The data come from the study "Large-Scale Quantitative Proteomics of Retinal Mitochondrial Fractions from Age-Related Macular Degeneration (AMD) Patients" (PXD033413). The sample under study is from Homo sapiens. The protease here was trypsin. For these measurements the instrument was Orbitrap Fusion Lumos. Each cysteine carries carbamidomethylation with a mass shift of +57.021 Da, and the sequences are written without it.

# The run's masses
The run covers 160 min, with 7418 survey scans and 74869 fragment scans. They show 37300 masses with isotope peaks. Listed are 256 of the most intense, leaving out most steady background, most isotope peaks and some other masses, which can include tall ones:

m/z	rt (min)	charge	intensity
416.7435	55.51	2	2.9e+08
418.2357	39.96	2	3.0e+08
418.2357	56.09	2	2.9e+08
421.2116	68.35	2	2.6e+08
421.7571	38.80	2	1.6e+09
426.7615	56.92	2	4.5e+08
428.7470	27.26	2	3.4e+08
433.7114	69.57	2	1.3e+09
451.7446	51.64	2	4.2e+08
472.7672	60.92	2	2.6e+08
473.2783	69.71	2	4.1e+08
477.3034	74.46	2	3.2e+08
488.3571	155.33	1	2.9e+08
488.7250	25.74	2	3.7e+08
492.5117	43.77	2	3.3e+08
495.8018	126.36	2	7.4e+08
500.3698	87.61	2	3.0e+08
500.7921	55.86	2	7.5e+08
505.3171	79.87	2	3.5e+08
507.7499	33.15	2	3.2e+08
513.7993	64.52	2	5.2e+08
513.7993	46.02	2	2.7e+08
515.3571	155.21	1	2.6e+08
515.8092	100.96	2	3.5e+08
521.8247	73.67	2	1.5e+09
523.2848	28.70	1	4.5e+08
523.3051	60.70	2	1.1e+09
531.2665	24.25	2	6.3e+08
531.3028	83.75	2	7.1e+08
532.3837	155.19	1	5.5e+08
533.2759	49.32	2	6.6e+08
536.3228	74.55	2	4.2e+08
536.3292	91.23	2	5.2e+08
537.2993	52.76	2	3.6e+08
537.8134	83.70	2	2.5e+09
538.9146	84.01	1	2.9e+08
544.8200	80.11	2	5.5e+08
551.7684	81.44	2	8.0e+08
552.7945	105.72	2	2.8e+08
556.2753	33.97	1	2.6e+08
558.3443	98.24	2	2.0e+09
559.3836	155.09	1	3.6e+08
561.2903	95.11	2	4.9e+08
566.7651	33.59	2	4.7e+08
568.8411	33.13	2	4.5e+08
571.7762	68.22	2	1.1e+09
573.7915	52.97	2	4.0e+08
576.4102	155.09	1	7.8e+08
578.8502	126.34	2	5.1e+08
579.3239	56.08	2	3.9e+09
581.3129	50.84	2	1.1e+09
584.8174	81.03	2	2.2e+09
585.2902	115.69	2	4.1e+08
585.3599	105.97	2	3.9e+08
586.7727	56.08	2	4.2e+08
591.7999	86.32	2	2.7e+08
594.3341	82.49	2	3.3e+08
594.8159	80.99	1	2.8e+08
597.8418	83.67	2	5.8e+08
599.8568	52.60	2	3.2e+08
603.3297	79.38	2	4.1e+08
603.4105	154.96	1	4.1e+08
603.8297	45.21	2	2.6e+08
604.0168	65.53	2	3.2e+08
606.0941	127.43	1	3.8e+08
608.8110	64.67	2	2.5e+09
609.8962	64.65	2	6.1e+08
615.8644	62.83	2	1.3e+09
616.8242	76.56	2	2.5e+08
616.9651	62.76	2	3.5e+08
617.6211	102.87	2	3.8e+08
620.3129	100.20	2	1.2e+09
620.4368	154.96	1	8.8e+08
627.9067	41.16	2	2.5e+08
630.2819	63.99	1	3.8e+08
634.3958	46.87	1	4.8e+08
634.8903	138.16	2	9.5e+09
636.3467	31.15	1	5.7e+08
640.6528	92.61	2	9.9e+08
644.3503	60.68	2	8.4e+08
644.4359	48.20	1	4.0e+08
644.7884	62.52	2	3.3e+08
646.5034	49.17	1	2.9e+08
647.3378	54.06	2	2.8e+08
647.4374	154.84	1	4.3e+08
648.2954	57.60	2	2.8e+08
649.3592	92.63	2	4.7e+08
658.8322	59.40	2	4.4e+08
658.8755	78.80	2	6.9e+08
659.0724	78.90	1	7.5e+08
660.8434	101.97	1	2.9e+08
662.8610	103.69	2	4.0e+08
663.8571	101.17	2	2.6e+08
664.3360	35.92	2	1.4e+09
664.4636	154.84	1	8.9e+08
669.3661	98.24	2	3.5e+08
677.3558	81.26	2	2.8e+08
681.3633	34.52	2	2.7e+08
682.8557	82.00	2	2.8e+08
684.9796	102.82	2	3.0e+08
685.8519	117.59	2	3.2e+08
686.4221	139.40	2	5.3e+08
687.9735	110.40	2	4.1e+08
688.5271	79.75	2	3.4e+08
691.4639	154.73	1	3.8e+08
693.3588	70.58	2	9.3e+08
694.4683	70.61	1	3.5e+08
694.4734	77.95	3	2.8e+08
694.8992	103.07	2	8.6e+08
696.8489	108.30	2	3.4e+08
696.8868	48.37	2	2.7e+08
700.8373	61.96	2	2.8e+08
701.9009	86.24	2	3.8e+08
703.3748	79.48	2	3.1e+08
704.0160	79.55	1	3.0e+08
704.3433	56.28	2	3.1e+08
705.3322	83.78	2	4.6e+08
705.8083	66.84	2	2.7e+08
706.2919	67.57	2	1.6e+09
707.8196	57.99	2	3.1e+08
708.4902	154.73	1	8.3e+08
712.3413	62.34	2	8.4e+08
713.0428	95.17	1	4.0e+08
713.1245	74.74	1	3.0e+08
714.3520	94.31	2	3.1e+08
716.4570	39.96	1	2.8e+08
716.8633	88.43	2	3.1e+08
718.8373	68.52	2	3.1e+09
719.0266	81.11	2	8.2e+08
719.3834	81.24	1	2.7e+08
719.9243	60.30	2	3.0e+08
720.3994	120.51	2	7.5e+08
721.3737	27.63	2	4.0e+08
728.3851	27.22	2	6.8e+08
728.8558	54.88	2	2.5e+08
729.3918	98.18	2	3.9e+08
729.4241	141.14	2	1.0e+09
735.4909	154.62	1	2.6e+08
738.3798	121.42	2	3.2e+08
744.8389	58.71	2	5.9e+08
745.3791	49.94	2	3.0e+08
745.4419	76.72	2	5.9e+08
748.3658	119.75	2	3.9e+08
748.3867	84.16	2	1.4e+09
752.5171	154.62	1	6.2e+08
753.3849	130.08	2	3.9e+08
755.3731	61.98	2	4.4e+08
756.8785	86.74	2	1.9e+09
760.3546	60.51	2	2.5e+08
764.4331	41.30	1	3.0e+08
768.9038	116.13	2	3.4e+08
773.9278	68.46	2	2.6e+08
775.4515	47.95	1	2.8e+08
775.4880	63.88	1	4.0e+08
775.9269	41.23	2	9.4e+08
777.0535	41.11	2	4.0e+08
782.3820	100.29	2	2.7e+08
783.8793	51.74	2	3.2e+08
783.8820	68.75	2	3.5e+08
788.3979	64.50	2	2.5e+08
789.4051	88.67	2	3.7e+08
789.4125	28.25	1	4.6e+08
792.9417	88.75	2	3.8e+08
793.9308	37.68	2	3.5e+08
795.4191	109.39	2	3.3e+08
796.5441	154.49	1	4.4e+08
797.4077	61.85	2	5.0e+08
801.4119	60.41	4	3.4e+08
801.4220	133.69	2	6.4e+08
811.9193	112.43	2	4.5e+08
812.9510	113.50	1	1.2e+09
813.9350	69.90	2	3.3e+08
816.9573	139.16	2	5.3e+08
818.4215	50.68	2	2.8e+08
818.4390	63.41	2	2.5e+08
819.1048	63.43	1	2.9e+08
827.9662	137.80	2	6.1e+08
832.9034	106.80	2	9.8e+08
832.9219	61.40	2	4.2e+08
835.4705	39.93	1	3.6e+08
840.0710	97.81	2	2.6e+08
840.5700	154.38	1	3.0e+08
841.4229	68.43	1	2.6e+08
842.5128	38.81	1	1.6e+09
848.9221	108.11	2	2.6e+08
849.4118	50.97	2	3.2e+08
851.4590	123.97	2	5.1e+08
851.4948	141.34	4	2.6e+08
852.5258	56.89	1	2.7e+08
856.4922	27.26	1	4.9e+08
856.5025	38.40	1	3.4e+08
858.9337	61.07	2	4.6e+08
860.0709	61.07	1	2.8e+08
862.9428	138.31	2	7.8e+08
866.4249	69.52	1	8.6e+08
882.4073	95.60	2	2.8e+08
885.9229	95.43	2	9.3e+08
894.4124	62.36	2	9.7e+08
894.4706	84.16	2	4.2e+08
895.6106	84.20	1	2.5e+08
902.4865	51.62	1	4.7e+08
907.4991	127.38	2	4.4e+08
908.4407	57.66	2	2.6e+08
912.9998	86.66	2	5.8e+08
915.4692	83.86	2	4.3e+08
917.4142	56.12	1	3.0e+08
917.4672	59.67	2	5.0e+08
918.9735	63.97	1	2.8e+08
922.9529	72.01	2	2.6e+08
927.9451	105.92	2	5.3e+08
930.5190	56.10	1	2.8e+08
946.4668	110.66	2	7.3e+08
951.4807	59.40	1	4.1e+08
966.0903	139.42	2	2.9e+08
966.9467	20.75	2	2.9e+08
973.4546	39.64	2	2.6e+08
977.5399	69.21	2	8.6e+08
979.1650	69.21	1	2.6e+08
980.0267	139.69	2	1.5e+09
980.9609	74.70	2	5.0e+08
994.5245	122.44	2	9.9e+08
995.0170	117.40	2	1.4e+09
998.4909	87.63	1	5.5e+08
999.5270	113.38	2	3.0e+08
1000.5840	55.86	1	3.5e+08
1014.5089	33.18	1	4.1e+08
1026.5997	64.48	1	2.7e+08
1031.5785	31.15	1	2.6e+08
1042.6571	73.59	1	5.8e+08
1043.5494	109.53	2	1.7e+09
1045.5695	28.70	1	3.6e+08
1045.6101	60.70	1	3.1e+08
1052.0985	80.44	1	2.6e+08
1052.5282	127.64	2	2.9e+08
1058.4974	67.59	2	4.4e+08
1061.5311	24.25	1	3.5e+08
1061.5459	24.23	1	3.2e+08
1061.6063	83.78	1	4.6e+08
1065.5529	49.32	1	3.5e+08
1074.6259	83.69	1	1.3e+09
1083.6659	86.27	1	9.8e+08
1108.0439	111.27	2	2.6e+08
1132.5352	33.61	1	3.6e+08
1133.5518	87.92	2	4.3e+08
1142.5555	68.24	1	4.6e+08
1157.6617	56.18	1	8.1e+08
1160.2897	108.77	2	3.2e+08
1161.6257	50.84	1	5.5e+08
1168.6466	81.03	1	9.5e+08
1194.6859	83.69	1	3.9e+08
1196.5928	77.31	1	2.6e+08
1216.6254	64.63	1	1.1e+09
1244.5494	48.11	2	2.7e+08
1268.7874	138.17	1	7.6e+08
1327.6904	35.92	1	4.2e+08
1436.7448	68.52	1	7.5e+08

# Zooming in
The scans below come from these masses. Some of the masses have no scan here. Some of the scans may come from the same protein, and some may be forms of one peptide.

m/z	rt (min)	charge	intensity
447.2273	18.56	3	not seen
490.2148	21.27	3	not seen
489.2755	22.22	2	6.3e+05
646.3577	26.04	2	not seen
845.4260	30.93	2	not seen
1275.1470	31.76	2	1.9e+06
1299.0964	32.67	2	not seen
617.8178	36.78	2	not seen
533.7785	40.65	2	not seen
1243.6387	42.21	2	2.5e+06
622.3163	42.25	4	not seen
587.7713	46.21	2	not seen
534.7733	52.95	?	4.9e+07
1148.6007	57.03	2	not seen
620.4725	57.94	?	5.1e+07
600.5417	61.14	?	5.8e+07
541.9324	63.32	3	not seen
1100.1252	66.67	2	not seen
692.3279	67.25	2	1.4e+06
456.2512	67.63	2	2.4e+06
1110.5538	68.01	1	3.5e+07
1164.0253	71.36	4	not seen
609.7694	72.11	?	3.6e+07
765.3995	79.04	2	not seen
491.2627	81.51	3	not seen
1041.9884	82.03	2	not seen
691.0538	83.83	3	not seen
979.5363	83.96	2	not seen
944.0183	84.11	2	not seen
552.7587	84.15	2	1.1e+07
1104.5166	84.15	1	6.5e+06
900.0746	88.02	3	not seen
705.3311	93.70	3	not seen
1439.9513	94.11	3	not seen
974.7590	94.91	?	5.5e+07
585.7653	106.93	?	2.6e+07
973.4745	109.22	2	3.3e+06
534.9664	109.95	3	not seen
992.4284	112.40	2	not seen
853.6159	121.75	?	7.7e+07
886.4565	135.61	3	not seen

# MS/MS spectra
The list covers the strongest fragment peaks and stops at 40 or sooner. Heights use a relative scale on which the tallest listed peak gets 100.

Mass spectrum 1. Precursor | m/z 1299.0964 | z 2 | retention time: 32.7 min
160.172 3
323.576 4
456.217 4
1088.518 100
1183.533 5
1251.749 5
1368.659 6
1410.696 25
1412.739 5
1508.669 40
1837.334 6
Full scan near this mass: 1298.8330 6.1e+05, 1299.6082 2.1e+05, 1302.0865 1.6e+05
Assigned peaks: no assignments
Matches: no reliable match

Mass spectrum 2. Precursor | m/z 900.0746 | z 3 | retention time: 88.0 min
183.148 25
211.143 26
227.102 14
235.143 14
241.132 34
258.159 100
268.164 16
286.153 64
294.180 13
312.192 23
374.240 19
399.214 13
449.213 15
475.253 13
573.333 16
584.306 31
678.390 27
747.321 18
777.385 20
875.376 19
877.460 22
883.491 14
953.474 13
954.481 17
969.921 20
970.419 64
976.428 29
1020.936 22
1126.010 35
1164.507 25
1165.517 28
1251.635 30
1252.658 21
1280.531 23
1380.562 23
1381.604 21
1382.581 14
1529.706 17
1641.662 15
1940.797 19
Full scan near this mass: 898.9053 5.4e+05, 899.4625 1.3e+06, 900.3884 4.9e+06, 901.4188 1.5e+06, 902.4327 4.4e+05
Assigned peaks:
399.214,y3 +HSR
747.321,y6 +SCT
875.376,y7 +Q
976.428,y8 +T
1164.507,y10 +ST
1380.562,y12 +TD
1641.662,y14 +NF
969.921,y17(2+) +PEA
286.153,b2 +WV
449.213,b3 +Y
258.159,a2
294.180,internal PLT-18
312.192,internal PLT
475.253,internal YPLT
1165.517,y10+i
Matches:
1. WVYPLTPEANFTDSTTQSCTHSR (strong)
Protein: Translation initiation factor eIF2B subunit epsilon (EIF2B5, Q13144)

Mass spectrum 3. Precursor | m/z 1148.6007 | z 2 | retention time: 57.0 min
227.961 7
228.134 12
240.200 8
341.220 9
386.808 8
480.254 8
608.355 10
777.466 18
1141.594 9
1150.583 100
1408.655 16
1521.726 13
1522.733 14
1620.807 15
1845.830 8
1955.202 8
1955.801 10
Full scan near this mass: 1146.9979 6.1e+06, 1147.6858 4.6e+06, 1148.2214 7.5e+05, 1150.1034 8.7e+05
Assigned peaks:
1150.583,y10
1408.655,b13
1522.733,b14 +N
228.134,internal NL
Matches:
1. VLTSFGDAIKNM(+15.99)DNLKPAFAK (weak)
Protein: Hemoglobin subunit epsilon (HBE1, P02100) (or a close relative), if the peptide is right

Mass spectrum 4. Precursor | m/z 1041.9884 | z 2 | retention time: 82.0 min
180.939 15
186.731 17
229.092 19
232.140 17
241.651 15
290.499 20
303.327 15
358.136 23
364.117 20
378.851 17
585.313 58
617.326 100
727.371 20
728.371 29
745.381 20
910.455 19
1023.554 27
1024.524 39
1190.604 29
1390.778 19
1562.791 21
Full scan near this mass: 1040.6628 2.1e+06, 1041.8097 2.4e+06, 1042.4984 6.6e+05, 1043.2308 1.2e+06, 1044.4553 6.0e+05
Assigned peaks:
585.313,y5
1190.604,y10
1562.791,y14
229.092,b2 +NN
358.136,b3 +E
Matches:
1. NNEYGDTVYTIEVPFHGK (strong)
Protein: StAR-related lipid transfer protein 3 (STARD3, Q14849)

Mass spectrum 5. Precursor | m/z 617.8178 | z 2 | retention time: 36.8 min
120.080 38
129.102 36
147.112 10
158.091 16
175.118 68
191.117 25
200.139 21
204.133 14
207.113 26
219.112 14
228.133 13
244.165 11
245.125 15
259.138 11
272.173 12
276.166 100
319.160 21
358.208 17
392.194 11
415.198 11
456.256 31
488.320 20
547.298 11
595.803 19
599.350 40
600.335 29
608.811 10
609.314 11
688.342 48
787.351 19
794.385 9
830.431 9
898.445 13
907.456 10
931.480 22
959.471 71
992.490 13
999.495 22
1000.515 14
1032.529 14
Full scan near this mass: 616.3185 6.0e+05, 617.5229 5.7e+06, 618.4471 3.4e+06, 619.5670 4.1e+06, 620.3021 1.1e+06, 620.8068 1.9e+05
Assigned peaks:
175.118,y1 +R
276.166,y2 +T
688.342,y5 +PWE
219.112,b2 +AF
547.298,b5 +TAR
830.431,b7 +PW
959.471,b8 +E
158.091,y1-17
259.138,y2-17
898.445,y7-17
999.495,y8-17
191.117,a2
931.480,a8
608.811,prec-18(2+)
120.080,Imm-F
609.314,prec-18(2+)+i
Matches:
1. AFTARPWETR (very strong)
Protein: NADH-ubiquinone oxidoreductase 75 kDa subunit, mitochondrial (NDUFS1, P28331)

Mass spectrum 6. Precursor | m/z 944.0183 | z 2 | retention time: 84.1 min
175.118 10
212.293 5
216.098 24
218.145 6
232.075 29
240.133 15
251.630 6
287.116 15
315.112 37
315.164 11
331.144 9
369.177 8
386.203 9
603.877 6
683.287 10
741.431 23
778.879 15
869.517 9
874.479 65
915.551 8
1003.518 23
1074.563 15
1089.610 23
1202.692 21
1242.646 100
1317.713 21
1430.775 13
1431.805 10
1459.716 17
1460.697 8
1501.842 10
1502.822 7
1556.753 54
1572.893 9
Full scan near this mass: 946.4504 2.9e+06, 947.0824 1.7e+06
Assigned peaks:
175.118,y1 +R
741.431,y7
869.517,y8 +K
1089.610,y10 +GY
1202.692,y11 +L
1317.713,y12 +D
1430.775,y13 +L
1501.842,y14 +A
1572.893,y15 +A
216.098,b2 +SQ
315.164,b3 +V
386.203,b4 +A
369.177,b4-17
Matches:
1. SQVAALDLGYKPGVEAIR (very strong)
Protein: NADH-ubiquinone oxidoreductase 75 kDa subunit, mitochondrial (NDUFS1, P28331)

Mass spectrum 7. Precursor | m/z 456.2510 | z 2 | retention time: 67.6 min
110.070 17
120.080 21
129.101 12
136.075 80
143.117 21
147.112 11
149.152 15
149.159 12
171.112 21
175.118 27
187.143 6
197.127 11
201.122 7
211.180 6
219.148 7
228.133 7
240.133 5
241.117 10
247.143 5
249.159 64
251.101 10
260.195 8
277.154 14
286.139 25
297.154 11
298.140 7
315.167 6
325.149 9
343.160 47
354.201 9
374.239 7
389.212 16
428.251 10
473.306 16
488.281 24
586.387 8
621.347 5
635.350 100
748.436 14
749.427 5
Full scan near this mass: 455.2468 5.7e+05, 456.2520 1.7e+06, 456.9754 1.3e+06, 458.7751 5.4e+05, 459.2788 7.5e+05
Assigned peaks:
175.118,y1 +R
389.212,y3 +VD
488.281,y4 +V
635.350,y5 +F
748.436,y6 +L
277.154,b2 +YL
249.159,a2
219.148,internal FV-28
247.143,internal FV
120.080,Imm-F
136.075,Imm-Y
Matches:
1. YLFVVDR (very strong)
Protein: Melanoregulin (MREG, Q8N565)

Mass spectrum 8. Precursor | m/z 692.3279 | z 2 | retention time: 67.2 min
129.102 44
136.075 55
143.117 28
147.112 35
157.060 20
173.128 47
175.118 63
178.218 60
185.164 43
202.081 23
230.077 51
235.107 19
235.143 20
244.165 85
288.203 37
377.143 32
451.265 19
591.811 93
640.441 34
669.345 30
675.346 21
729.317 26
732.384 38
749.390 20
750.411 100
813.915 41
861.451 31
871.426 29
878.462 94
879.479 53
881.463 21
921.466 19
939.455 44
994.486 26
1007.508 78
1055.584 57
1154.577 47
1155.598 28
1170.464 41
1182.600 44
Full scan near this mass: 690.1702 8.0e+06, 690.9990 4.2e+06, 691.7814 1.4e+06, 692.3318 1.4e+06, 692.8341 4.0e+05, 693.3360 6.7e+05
Assigned peaks:
175.118,y1 +R
288.203,y2 +L
451.265,y3 +Y
750.411,y6 +GEL
878.462,y7 +Q
1007.508,y8 +E
1154.577,y9 +F
230.077,b2 +ND
377.143,b3 +F
861.451,y7-17
202.081,a2
136.075,Imm-Y
Matches:
1. NDFEQGELYLR (very strong)
Protein: Serine beta-lactamase-like protein LACTB, mitochondrial (LACTB, P83111)

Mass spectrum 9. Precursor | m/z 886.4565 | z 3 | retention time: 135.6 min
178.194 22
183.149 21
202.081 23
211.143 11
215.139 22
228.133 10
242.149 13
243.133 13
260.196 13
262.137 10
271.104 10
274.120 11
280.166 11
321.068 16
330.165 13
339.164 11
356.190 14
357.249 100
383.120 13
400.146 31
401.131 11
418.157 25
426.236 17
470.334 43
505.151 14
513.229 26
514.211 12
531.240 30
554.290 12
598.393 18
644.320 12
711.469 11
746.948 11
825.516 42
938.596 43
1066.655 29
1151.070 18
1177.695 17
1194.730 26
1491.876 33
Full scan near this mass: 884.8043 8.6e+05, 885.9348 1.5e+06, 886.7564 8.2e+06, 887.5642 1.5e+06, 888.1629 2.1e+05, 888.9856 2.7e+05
Assigned peaks:
260.196,y2 +LK
357.249,y3 +P
470.334,y4 +L
598.393,y5 +Q
711.469,y6 +L
825.516,y7 +N
938.596,y8 +L
1066.655,y9 +Q
1194.730,y10 +Q
1491.876,y13 +PSL
202.081,b2 +SN
418.157,b4 +SE
531.240,b5 +I
644.320,b6 +I
1177.695,y10-17
271.104,b3-18
400.146,b4-18
401.131,b4-17
513.229,b5-18
514.211,b5-17
183.149,internal LP-28
211.143,internal LP
215.139,internal EI-28
228.133,internal LN
242.149,internal LQ
243.133,internal EI
274.120,internal IC
321.068,internal CC
330.165,internal SEI
356.190,internal QLN
426.236,internal PSLQ
554.290,internal PSLQQ
Matches:
1. SNSEIICCTTPSLQQLNLQLPLK (very strong)
Protein: Hepatocyte growth factor receptor (MET, P08581)

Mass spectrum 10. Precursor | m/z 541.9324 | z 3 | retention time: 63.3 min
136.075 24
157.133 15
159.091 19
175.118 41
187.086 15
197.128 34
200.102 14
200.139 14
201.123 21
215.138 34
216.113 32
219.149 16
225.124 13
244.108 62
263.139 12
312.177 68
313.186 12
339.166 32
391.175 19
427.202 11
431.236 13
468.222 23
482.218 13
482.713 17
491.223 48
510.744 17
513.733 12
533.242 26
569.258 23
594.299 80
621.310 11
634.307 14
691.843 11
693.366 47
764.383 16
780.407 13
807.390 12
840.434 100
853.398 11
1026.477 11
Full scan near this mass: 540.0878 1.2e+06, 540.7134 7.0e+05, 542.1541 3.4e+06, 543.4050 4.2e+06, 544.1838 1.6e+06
Assigned peaks:
175.118,y1 +R
312.177,y2 +H
427.202,y3 +D
764.383,y6 +SHL
1026.477,y8 +DF
513.733,y8(2+)
634.307,y10(2+) +LQ
569.258,y9-17(2+)
225.124,b2-18
339.166,b3-18
215.138,a2
Matches:
1. ELNLQDFSHLDHR (very strong)
Protein: F-actin-uncapping protein LRRC16A (CARMIL1, Q5VZK9)

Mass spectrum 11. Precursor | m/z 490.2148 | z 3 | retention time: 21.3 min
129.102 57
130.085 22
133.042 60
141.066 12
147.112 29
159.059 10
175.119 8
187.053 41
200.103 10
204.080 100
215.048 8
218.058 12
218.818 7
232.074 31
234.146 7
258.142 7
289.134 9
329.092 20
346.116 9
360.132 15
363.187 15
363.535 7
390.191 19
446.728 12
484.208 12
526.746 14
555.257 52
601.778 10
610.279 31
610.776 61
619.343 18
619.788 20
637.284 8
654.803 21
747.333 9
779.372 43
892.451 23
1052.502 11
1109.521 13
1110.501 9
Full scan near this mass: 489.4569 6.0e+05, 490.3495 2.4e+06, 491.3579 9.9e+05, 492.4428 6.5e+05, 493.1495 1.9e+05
Assigned peaks:
147.112,y1 +K
363.187,y3 +SE
619.343,y6 +KGA
779.372,y7 +C
390.191,y7(2+)
892.451,y8 +I
446.728,y8(2+)
526.746,y9(2+) +C
1109.521,y10 +G
555.257,y10(2+)
654.803,y12(2+) +AQ
232.074,b2 +CA
360.132,b3 +Q
129.102,y1-18
130.085,y1-17
258.142,y2-18
610.279,y11-18(2+)
610.776,y11-17(2+)
133.042,a1
204.080,a2
484.208,prec-18(3+)
200.103,internal AQ
218.058,internal GC
289.134,internal CK
346.116,internal QGC
Matches:
1. CAQGCICKGASEK (very strong)
Protein: Metallothionein-1G (MT1G, P13640) (or a close relative)

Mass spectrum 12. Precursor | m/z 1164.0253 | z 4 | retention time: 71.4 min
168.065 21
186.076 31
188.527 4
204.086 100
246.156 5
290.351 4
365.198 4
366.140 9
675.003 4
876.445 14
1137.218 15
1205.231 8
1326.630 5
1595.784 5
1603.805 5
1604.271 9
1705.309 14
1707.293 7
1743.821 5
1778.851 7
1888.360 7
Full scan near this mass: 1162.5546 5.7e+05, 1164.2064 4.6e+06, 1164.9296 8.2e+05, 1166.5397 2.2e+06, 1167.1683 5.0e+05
Assigned peaks: no assignments
Matches: unidentified

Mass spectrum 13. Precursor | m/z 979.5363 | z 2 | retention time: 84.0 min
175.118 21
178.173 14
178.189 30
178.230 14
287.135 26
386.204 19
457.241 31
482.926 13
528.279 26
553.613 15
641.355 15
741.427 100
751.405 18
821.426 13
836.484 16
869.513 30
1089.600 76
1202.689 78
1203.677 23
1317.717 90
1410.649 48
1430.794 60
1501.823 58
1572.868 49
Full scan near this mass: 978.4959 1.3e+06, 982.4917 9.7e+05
Against scan 6, this peptide measures about 71.04 Da heavier. Recurring here: that scan's y7, y8, y10, y11, y12, y13, y14 and y15. Moved by the same mass: scan 6's b2 to 287.135 (b3 here), b3 to 386.204 (b4 here), b4 to 457.241 (b5 here).
Assigned peaks:
175.118,y1 +R
741.427,y7
869.513,y8 +K
1089.600,y10 +GY
1202.689,y11 +L
1317.717,y12 +D
1430.794,y13 +L
1501.823,y14 +A
1572.868,y15 +A
836.484,y16(2+) +V
287.135,b3 +ASQ
386.204,b4 +V
457.241,b5 +A
528.279,b6 +A
641.355,b7 +L
Matches:
1. ASQVAALDLGYKPGVEAIR (very strong)
Protein: NADH-ubiquinone oxidoreductase 75 kDa subunit, mitochondrial (NDUFS1, P28331)

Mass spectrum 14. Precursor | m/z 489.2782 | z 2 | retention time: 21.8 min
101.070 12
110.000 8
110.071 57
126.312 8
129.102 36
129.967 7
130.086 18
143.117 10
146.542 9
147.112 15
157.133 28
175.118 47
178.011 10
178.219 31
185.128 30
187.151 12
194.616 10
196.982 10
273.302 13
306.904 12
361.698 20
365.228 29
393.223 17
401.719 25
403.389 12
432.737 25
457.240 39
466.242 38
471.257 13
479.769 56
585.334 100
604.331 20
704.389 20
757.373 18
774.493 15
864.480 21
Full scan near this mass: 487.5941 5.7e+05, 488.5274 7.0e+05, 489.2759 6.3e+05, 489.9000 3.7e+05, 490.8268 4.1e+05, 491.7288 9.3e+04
Assigned peaks:
147.112,y1 +K
585.334,y5
361.698,y6(2+) +H
432.737,y8(2+) +AA
185.128,b2 +IA
393.223,b4 +AH
129.102,y1-18
130.086,y1-17
471.257,y4-17
157.133,a2
365.228,a4
101.070,Imm-Q
110.071,Imm-H
Matches:
1. IAAHPNVQK (very strong)
Protein: Utrophin (UTRN, P46939)

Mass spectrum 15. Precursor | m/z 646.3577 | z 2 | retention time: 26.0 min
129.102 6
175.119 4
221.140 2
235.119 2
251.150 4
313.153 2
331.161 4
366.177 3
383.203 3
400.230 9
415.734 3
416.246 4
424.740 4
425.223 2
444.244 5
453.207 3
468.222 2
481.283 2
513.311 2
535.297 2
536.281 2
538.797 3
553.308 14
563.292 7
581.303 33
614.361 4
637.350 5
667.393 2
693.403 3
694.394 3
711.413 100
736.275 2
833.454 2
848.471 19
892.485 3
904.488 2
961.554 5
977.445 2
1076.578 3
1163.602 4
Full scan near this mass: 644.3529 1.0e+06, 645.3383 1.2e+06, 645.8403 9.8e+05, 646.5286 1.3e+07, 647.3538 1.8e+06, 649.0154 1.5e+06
Assigned peaks:
175.119,y1 +R
400.230,y4 +PAG
513.311,y5 +L
614.361,y6 +T
711.413,y7 +P
848.471,y8 +H
424.740,y8(2+)
961.554,y9 +L
481.283,y9(2+)
1076.578,y10 +D
538.797,y10(2+)
331.161,b3 +KSD
444.244,b4 +L
581.303,b5 +H
892.485,b8 +PTL
383.203,y4-17
693.403,y7-18
694.394,y7-17
415.734,y8-18(2+)
313.153,b3-18
563.292,b5-18
416.246,a4
553.308,a5
637.350,prec-18(2+)
235.119,internal HP
251.150,internal LH
366.177,internal DLH
453.207,internal SDLH
Matches:
1. KSDLHPTLPAGR (very strong)
Protein: Cell cycle control protein 50A (TMEM30A, Q9NV96)

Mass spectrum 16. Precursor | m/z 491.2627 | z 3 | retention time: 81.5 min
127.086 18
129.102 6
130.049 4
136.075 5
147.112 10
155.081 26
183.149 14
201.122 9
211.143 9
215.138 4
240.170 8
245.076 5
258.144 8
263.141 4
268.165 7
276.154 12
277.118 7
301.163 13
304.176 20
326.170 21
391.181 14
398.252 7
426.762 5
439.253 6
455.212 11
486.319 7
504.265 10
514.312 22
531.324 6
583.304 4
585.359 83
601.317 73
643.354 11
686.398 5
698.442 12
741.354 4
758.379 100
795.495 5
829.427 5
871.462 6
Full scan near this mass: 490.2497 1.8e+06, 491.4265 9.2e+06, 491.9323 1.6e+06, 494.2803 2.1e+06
Assigned peaks:
147.112,y1 +K
276.154,y2 +E
391.181,y3 +D
504.265,y4 +L
601.317,y5 +P
301.163,y5(2+)
829.427,y7 +DI
304.176,b2 +RF
514.312,b4 +PL
643.354,b5 +E
758.379,b6 +D
871.462,b7 +I
129.102,y1-18
258.144,y2-18
583.304,y5-18
741.354,b6-17
486.319,a4
183.149,internal PL-28
211.143,internal PL
245.076,internal ED
326.170,internal DIP
439.253,internal DIPL
455.212,internal PLED
Matches:
1. RFPLEDIPLDEK (very strong)
Protein: 1-acyl-sn-glycerol-3-phosphate acyltransferase gamma (AGPAT3, Q9NRZ7)

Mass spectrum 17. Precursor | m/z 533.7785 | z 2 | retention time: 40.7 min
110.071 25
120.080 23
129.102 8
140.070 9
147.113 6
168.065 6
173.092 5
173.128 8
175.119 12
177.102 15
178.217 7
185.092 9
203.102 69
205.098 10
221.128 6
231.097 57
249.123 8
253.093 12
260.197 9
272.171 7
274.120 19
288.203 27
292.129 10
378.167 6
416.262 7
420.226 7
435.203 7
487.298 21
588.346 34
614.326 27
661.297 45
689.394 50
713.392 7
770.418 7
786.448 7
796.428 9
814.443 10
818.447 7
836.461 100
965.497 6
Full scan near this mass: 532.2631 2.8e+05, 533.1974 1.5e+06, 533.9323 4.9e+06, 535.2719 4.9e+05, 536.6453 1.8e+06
Assigned peaks:
175.119,y1 +R
416.262,y3 +LQ
487.298,y4 +A
588.346,y5 +T
689.394,y6 +T
836.461,y7 +F
965.497,y8 +E
231.097,b2 +TE
378.167,b3 +F
818.447,y7-18
203.102,a2
173.092,internal TA
221.128,internal FT-28
249.123,internal FT
120.080,Imm-F
Matches:
1. TEFTTALQR (very strong)
Protein: Hepatocyte growth factor receptor (MET, P08581)

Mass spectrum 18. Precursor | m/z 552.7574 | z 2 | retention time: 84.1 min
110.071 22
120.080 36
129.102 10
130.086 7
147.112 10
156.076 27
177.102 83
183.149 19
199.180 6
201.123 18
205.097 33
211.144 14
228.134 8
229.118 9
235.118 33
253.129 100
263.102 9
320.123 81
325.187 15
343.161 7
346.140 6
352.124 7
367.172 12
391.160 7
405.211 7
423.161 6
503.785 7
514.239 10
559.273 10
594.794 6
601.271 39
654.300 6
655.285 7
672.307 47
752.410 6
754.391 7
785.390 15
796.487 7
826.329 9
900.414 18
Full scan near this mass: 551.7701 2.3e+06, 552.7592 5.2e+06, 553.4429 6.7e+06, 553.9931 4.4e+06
Assigned peaks:
156.076,y1 +H
253.129,y2 +P
367.172,y3 +N
514.239,y4 +F
601.271,y5 +S
672.307,y6 +A
785.390,y7 +L
900.414,y8 +D
205.097,b2 +GF
320.123,b3 +D
235.118,y2-18
654.300,y6-18
655.285,y6-17
177.102,a2
201.123,internal DL-28
229.118,internal DL
263.102,internal FD
110.071,Imm-H
120.080,Imm-F
Matches:
1. GFDLASFNPH (very strong)
Protein: Serum paraoxonase/arylesterase 2 (PON2, Q15165)

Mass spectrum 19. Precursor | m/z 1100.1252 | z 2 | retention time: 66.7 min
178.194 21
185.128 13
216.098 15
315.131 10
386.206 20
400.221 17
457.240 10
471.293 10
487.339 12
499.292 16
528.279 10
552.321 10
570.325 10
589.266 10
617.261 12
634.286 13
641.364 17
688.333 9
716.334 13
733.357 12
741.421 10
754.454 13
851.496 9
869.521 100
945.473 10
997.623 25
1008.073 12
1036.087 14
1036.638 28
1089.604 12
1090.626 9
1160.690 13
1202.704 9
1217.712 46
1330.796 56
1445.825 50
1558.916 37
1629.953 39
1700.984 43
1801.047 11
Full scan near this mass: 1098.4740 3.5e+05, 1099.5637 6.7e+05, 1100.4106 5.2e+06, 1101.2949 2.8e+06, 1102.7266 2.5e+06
Assigned peaks:
487.339,y4
869.521,y8
997.623,y9 +K
1160.690,y10 +Y
1217.712,y11 +G
1330.796,y12 +L
1445.825,y13 +D
1558.916,y14 +L
1629.953,y15 +A
1700.984,y16 +A
1008.073,y19(2+) +SQV
185.128,b2 +IA
400.221,b4 +SQ
499.292,b5 +V
570.325,b6 +A
641.364,b7 +A
754.454,b8 +L
552.321,b6-18
471.293,a5
216.098,internal SQ
386.206,internal ASQV
Matches:
1. IASQVAALDLGYKPGVEAIRK (very strong)
Protein: NADH-ubiquinone oxidoreductase 75 kDa subunit, mitochondrial (NDUFS1, P28331)

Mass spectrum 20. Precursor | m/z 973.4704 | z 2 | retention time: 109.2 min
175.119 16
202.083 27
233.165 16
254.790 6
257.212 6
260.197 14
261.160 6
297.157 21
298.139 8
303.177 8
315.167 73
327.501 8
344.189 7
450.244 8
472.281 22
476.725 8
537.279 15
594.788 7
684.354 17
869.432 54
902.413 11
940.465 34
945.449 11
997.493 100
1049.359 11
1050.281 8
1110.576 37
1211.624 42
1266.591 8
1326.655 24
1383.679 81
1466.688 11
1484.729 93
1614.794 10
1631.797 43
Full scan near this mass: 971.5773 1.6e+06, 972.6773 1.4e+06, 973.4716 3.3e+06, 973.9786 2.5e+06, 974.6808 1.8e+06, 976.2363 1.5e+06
Assigned peaks:
175.119,y1 +R
303.177,y2 +Q
450.244,y3 +F
537.279,y4 +S
684.354,y5 +F
869.432,y7 +GQ
940.465,y8 +A
997.493,y9 +G
1110.576,y10 +L
1211.624,y11 +T
1326.655,y12 +D
1383.679,y13 +G
1484.729,y14 +T
1631.797,y15 +F
202.083,b2 +NS
315.167,b3 +L
1466.688,y14-18
1614.794,y15-17
297.157,b3-18
298.139,b3-17
233.165,internal LF-28
261.160,internal LF
Matches:
1. NSLFTGDTLGAGQFSFQR (very strong)
Protein: Sec1 family domain-containing protein 1 (SCFD1, Q8WVM8)

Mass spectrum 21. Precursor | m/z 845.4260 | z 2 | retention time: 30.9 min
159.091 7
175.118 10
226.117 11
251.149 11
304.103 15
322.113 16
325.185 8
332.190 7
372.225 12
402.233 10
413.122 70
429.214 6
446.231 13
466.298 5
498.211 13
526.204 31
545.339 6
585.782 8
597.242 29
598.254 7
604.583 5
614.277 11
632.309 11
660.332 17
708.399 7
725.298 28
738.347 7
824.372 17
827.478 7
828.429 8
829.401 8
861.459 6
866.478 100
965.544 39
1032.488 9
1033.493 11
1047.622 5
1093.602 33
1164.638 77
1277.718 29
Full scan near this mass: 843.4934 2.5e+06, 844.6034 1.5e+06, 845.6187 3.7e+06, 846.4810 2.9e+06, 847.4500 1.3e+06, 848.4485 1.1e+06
Assigned peaks:
175.118,y1 +R
545.339,y5
866.478,y8 +PSH
965.544,y9 +V
1093.602,y10 +Q
1164.638,y11 +A
1277.718,y12 +L
413.122,b3 +DCH
526.204,b4 +L
597.242,b5 +A
725.298,b6 +Q
824.372,b7 +V
498.211,a4
251.149,internal HL
325.185,internal QVP
Matches:
1. DCHLAQVPSHTVVAR (very strong)
Protein: Serotransferrin (TF, P02787)

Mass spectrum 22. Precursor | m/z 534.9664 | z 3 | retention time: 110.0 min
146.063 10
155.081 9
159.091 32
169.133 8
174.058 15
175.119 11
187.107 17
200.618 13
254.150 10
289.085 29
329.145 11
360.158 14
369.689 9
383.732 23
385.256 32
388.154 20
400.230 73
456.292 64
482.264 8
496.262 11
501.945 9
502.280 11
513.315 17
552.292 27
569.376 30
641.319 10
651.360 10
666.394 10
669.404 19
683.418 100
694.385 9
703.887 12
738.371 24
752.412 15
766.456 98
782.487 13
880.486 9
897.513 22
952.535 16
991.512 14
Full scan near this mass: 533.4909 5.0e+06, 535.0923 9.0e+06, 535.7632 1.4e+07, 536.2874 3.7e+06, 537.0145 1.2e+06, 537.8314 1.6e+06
Assigned peaks:
175.119,y1 +R
400.230,y4 +PAG
200.618,y4(2+)
513.315,y5 +L
669.404,y7 +GV
766.456,y8 +P
383.732,y8(2+)
952.535,y9 +W
703.887,y13(2+)
752.412,y14(2+) +P
501.945,y14(3+)
254.150,b3 +VPG
651.360,b6 +IFH
991.512,b9 +WPG
496.262,b9(2+)
169.133,a2
155.081,internal PG
552.292,internal PGIFH
738.371,internal PGIFHW
159.091,Imm-W
502.280,y14(3+)+i
Matches:
1. VPGIFHWPGVLPAGR (very strong)
Protein: Arylsulfatase D (ARSD, P51689)

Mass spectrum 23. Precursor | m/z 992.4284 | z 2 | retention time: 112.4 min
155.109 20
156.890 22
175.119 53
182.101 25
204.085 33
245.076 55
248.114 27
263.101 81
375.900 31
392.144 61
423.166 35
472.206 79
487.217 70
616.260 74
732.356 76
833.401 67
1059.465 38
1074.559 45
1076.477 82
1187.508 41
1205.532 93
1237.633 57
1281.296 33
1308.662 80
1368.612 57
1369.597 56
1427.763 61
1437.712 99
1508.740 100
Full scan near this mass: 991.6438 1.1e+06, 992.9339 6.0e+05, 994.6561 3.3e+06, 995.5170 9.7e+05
Assigned peaks:
175.119,y1 +R
472.206,y3 +CH
732.356,y5 +FL
833.401,y6 +T
1076.477,y8 +NE
1205.532,y9 +E
1368.612,y10 +Y
487.217,b4
616.260,b5 +E
1059.465,y8-17
1187.508,y9-18
245.076,internal DE
263.101,internal FD
392.144,internal FDE
Matches:
1. (-17.03)-QIFDEYENETFLCHR (very strong)
Protein: MOB-like protein phocein (MOB4, Q9Y3A3)

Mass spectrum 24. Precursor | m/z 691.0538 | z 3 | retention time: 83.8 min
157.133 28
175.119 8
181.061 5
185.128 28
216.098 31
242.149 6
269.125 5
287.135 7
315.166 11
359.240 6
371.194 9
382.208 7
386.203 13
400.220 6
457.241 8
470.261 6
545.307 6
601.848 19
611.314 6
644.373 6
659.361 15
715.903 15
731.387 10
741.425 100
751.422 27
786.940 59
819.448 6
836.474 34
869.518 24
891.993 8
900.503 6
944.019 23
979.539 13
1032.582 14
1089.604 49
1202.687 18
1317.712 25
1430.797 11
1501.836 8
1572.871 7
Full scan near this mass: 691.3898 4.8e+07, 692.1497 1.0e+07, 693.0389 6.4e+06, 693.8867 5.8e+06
Compared with scan 13, this peptide measures about 113.08 Da heavier. Shared peaks include scan 13's y8, y10, y11, y12, y13, y14, y15 and y16(2+). Moved by the same mass: that scan's b3 to 400.220 (b4 here).
Assigned peaks:
175.119,y1 +R
359.240,y3 +AI
644.373,y6 +GVE
741.425,y7 +P
869.518,y8 +K
1032.582,y9 +Y
1089.604,y10 +G
545.307,y10(2+)
1202.687,y11 +L
601.848,y11(2+)
1317.712,y12 +D
659.361,y12(2+)
1430.797,y13 +L
715.903,y13(2+)
1501.836,y14 +A
751.422,y14(2+)
1572.871,y15 +A
786.940,y15(2+)
836.474,y16(2+) +V
900.503,y17(2+) +Q
944.019,y18(2+) +S
979.539,y19(2+) +A
185.128,b2 +IA
400.220,b4 +SQ
891.993,y17-17(2+)
382.208,b4-18
157.133,a2
216.098,internal SQ
242.149,internal VAA
269.125,internal ASQ-18
287.135,internal ASQ
315.166,internal SQV
371.194,internal AALD
386.203,internal ASQV
Matches:
1. IASQVAALDLGYKPGVEAIR (very strong)
Protein: NADH-ubiquinone oxidoreductase 75 kDa subunit, mitochondrial (NDUFS1, P28331)

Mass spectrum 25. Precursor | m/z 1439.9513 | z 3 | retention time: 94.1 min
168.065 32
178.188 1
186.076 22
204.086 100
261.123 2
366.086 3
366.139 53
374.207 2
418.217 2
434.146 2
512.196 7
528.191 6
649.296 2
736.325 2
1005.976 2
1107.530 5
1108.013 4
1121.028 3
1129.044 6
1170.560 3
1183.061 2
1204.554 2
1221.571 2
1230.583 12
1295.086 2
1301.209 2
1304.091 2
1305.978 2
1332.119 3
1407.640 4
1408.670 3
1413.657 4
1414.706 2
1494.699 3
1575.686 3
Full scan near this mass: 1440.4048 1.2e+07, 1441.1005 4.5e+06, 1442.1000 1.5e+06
Assigned peaks:
649.296,y5
736.325,y6 +S
1221.571,y11
1005.976,y18(2+)
1408.670,b13
168.065,ox HexNAc-2H2O
186.076,ox HexNAc-H2O
204.086,ox HexNAc
366.139,ox HexHexNAc
512.196,ox HexHexNAcFuc
528.191,ox Hex2HexNAc
1129.044,Y0(2+)
1230.583,Y1(2+)
1332.119,Y2(2+)
261.123,internal PY
374.207,internal PYI
Matches:
1. VFPYISVMVNNGSLSYDHSK plus an N-glycan near 2061 Da; its composition is open (strong)
Protein: Vesicular integral-membrane protein VIP36 (LMAN2, Q12907)

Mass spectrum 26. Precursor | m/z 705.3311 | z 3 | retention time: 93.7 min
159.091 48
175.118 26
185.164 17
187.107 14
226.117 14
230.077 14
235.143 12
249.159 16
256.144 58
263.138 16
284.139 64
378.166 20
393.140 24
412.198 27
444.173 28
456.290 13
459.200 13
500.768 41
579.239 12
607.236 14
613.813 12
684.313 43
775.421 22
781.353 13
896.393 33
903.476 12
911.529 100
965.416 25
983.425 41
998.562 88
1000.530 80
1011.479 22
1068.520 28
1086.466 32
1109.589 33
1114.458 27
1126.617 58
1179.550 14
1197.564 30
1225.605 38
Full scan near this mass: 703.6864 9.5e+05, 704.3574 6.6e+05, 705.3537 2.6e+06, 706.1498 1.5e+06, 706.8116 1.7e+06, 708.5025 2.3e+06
Assigned peaks:
775.421,y7
903.476,y8 +Q
1000.530,y9 +P
500.768,y9(2+)
459.200,b3 +(+42.01)-MER
684.313,b5 +PQ
896.393,b7 +PD
983.425,b8 +S
1114.458,b9 +M
965.416,b8-18
1086.466,a9
Matches:
1. (+42.01)-MERPQPDSMPQDLSEALK (strong)
Protein: Heme oxygenase 1 (HMOX1, P09601)

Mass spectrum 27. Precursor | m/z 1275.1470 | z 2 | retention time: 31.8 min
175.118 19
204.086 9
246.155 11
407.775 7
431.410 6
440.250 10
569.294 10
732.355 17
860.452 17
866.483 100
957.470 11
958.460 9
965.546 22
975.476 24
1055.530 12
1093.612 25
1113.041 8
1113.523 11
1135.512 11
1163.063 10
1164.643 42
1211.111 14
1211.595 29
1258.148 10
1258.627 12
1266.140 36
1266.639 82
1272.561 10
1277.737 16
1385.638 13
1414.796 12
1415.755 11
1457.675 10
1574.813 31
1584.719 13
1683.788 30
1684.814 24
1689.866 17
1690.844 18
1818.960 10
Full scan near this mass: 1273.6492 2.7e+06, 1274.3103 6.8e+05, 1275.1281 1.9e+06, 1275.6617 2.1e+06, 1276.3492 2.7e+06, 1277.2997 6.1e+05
Against scan 21, the neutral mass is about 859.44 Da heavier. Shared peaks include that scan's y1, y8, y9, y10, y11 and y12. Moved by the same mass: that scan's b3 to 1272.561 (b10 here), b4 to 1385.638 (b11 here), b6 to 1584.719 (b13 here), b7 to 1683.788 (b14 here).
Assigned peaks:
175.118,y1 +R
246.155,y2 +A
866.483,y8
965.546,y9 +V
1093.612,y10 +Q
1164.643,y11 +A
1277.737,y12 +L
1414.796,y13 +H
1574.813,y14 +C
1689.866,y15 +D
1055.530,y18(2+) +EYK
1113.041,y19(2+) +D
1211.111,y21(2+) +PV
440.250,b4
569.294,b5 +E
732.355,b6 +Y
860.452,b7 +K
975.476,b8 +D
1135.512,b9 +C
1272.561,b10 +H
1385.638,b11 +L
1584.719,b13 +AQ
1683.788,b14 +V
957.470,b8-18
958.460,b8-17
1266.140,prec-18(2+)
1266.639,prec-17(2+)
Matches:
1. KPVDEYKDCHLAQVPSHTVVAR (very strong)
Protein: Serotransferrin (TF, P02787)

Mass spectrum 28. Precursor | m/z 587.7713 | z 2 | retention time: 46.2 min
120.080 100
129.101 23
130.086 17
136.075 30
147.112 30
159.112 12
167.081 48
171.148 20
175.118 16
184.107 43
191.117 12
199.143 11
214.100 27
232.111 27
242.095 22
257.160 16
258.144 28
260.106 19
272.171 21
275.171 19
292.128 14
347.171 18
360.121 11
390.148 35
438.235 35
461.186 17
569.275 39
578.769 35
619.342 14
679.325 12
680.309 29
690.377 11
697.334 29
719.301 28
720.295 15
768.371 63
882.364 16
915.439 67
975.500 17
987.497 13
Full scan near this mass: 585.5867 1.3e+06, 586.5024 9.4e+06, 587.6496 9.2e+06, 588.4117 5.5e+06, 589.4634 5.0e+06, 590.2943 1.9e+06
Assigned peaks:
147.112,y1 +K
275.171,y2 +Q
438.235,y3 +Y
569.275,y4 +M
697.334,y5 +Q
768.371,y6 +A
915.439,y7 +F
260.106,b2 +QM
129.101,y1-18
130.086,y1-17
257.160,y2-18
258.144,y2-17
680.309,y5-17
242.095,b2-18
390.148,b3-17
461.186,b4-17
719.301,b6-18
882.364,b7-18
232.111,a2
578.769,prec-18(2+)
292.128,internal YQ
347.171,internal FAQ
120.080,Imm-F
136.075,Imm-Y
Matches:
1. QMFAQMYQK (very strong)
Protein: Annexin A7 (ANXA7, P20073)

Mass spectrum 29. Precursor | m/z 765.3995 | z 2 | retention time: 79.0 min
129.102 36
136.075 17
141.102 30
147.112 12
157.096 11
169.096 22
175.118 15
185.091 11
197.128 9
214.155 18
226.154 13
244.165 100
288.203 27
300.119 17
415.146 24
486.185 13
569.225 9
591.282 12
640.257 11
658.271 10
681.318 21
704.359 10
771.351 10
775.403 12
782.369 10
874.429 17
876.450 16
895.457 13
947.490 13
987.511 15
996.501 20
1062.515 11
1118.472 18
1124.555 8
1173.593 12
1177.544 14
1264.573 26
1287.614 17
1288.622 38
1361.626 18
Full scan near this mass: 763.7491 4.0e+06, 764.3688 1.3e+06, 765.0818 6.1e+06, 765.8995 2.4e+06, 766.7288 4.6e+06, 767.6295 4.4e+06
Assigned peaks:
175.118,y1 +R
874.429,y7
987.511,y8 +I
1173.593,y9 +W
1288.622,y10 +D
Matches:
1. LKDWIENLEVDR (strong)
Protein: Cholesterol transporter ABCA5 (ABCA5, Q8WWZ7)

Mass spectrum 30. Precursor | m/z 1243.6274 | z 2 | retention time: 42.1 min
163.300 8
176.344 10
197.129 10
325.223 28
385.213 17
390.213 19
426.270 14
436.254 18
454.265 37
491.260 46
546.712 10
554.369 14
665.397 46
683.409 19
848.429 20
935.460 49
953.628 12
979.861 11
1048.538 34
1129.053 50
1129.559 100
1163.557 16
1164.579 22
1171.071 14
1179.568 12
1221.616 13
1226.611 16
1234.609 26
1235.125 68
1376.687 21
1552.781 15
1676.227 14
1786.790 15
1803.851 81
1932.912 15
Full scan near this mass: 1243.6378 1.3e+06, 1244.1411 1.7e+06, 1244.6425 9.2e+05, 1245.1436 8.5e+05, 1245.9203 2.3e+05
Assigned peaks:
390.213,y3 +GWK
491.260,y4 +T
848.429,y9
935.460,y10 +S
1048.538,y11 +I
1163.557,y12 +D
1376.687,y14 +NV
1803.851,y18
1932.912,y19 +E
1129.053,y22(2+) +PVK
1179.568,y23(2+) +T
426.270,b4
554.369,b5 +K
683.409,b6 +E
1786.790,y18-17
1171.071,y23-17(2+)
665.397,b6-18
1234.609,prec-18(2+)
1235.125,prec-17(2+)
197.129,internal PV
325.223,internal PVK
454.265,internal PVKE
1129.559,y22(2+)+i
Matches:
1. KTPVKEPNSENVDISSGGGVTGWK (very strong)
Protein: Ras-related protein Rab-10 (RAB10, P61026)

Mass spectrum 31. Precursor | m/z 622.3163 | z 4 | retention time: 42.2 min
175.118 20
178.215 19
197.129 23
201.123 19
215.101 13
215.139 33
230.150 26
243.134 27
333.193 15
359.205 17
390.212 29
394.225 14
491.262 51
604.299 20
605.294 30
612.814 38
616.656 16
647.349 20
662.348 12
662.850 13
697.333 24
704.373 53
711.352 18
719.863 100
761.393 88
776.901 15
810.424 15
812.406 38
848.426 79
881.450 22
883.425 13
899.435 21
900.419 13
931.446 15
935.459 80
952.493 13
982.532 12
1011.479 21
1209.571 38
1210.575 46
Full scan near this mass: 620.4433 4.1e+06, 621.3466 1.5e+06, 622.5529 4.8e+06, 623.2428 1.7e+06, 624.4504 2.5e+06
The same neutral mass as scan 30, at another charge and at about the same time. Recurring here: that scan's y3, y4, y9 and y10.
Assigned peaks:
333.193,y2 +WK
390.212,y3 +G
491.262,y4 +T
647.349,y6 +GV
704.373,y7 +G
761.393,y8 +G
848.426,y9 +S
935.459,y10 +S
230.150,b2 +KT
612.814,b11(2+)
662.348,b12(2+) +V
719.863,b13(2+) +D
604.299,b11-17(2+)
711.352,b13-17(2+)
883.425,b17-17(2+)
197.129,internal PV
201.123,internal IS
215.101,internal VD
662.850,b12(2+)+i
Matches:
1. KTPVKEPNSENVDISSGGGVTGWK (very strong)
Protein: Ras-related protein Rab-10 (RAB10, P61026)
Looks chimeric with: LEATLQEEAAIQQEHR, 3+, precursor 622.65. Ions: y1 175.118, b2 243.134, y5 697.333, y6 810.424, y8 952.493, y10 1210.575

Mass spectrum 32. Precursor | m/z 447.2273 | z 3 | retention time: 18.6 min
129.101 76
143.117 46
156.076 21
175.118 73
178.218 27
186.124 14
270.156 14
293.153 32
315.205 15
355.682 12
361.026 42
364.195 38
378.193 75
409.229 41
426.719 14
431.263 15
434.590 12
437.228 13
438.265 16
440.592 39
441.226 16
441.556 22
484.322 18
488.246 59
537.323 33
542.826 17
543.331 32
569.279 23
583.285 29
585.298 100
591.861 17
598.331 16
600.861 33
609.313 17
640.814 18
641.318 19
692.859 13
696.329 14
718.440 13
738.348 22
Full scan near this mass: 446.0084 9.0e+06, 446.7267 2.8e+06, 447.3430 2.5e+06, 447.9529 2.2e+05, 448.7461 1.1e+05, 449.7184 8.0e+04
Assigned peaks:
175.118,y1 +R
488.246,y4 +PSE
585.298,y5 +P
293.153,y5(2+)
270.156,b4(2+)
378.193,b6(2+) +SE
426.719,b7(2+) +P
583.285,b10(2+) +PSE
696.329,y6-18
609.313,b5-17
738.348,b6-17
441.226,prec-18(3+)
441.556,prec-17(3+)
Matches:
1. RRPESEPPSER (strong)
Protein: MARVEL domain-containing protein 3 (MARVELD3, Q96A59)

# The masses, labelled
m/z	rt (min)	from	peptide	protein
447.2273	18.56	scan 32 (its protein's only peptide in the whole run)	RRPESEPPSER	MARVELD3 (rests on one peptide)
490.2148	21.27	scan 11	CAQGCICKGASEK	MT1G (or a close relative)
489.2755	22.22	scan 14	IAAHPNVQK	UTRN
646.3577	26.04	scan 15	KSDLHPTLPAGR	TMEM30A
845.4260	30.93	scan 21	DCHLAQVPSHTVVAR	TF
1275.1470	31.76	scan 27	KPVDEYKDCHLAQVPSHTVVAR	TF
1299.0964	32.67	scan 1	not assigned	-
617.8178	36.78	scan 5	AFTARPWETR	NDUFS1
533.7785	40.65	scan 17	TEFTTALQR	MET
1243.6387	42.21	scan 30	KTPVKEPNSENVDISSGGGVTGWK	RAB10
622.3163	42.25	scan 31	KTPVKEPNSENVDISSGGGVTGWK	RAB10
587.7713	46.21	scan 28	QMFAQMYQK	ANXA7
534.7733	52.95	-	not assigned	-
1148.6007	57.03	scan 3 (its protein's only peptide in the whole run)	VLTSFGDAIKNM(+15.99)DNLKPAFAK (uncertain)	HBE1 (or a close relative), if the peptide is right (rests on one peptide)
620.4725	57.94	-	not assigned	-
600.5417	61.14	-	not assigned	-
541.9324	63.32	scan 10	ELNLQDFSHLDHR	CARMIL1
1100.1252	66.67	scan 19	IASQVAALDLGYKPGVEAIRK	NDUFS1
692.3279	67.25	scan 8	NDFEQGELYLR	LACTB
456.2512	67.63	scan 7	YLFVVDR	MREG
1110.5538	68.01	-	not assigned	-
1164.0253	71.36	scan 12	not assigned	-
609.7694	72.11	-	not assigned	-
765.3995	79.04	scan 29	LKDWIENLEVDR	ABCA5
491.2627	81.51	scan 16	RFPLEDIPLDEK	AGPAT3
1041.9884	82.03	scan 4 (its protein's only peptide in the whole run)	NNEYGDTVYTIEVPFHGK	STARD3 (rests on one peptide)
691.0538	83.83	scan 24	IASQVAALDLGYKPGVEAIR	NDUFS1
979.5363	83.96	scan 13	ASQVAALDLGYKPGVEAIR	NDUFS1
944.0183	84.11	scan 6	SQVAALDLGYKPGVEAIR	NDUFS1
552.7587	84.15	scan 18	GFDLASFNPH	PON2
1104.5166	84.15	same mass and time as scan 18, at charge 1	GFDLASFNPH	PON2
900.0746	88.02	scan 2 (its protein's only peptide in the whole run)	WVYPLTPEANFTDSTTQSCTHSR	EIF2B5 (rests on one peptide)
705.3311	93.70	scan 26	(+42.01)-MERPQPDSMPQDLSEALK	HMOX1
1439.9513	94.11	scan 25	VFPYISVMVNNGSLSYDHSK carrying about 2061 Da of N-glycan of unsettled composition	LMAN2
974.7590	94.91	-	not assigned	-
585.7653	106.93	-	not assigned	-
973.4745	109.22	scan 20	NSLFTGDTLGAGQFSFQR	SCFD1
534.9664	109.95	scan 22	VPGIFHWPGVLPAGR	ARSD
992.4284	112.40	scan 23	(-17.03)-QIFDEYENETFLCHR	MOB4
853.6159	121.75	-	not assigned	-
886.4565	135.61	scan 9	SNSEIICCTTPSLQQLNLQLPLK	MET

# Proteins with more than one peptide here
- Scans 5, 6, 13, 19 and 24: 5 peptides of NADH-ubiquinone oxidoreductase 75 kDa subunit, mitochondrial (NDUFS1, P28331). These scans cover residues 237-246 and 519-539 of its 727 residues.
- Scans 9 and 17: 2 peptides of Hepatocyte growth factor receptor (MET, P08581). These scans cover residues 418-426 and 794-816 of its 1390 residues.
- Scans 21 and 27: 2 peptides of Serotransferrin (TF, P02787). These scans cover residues 252-273 of its 698 residues.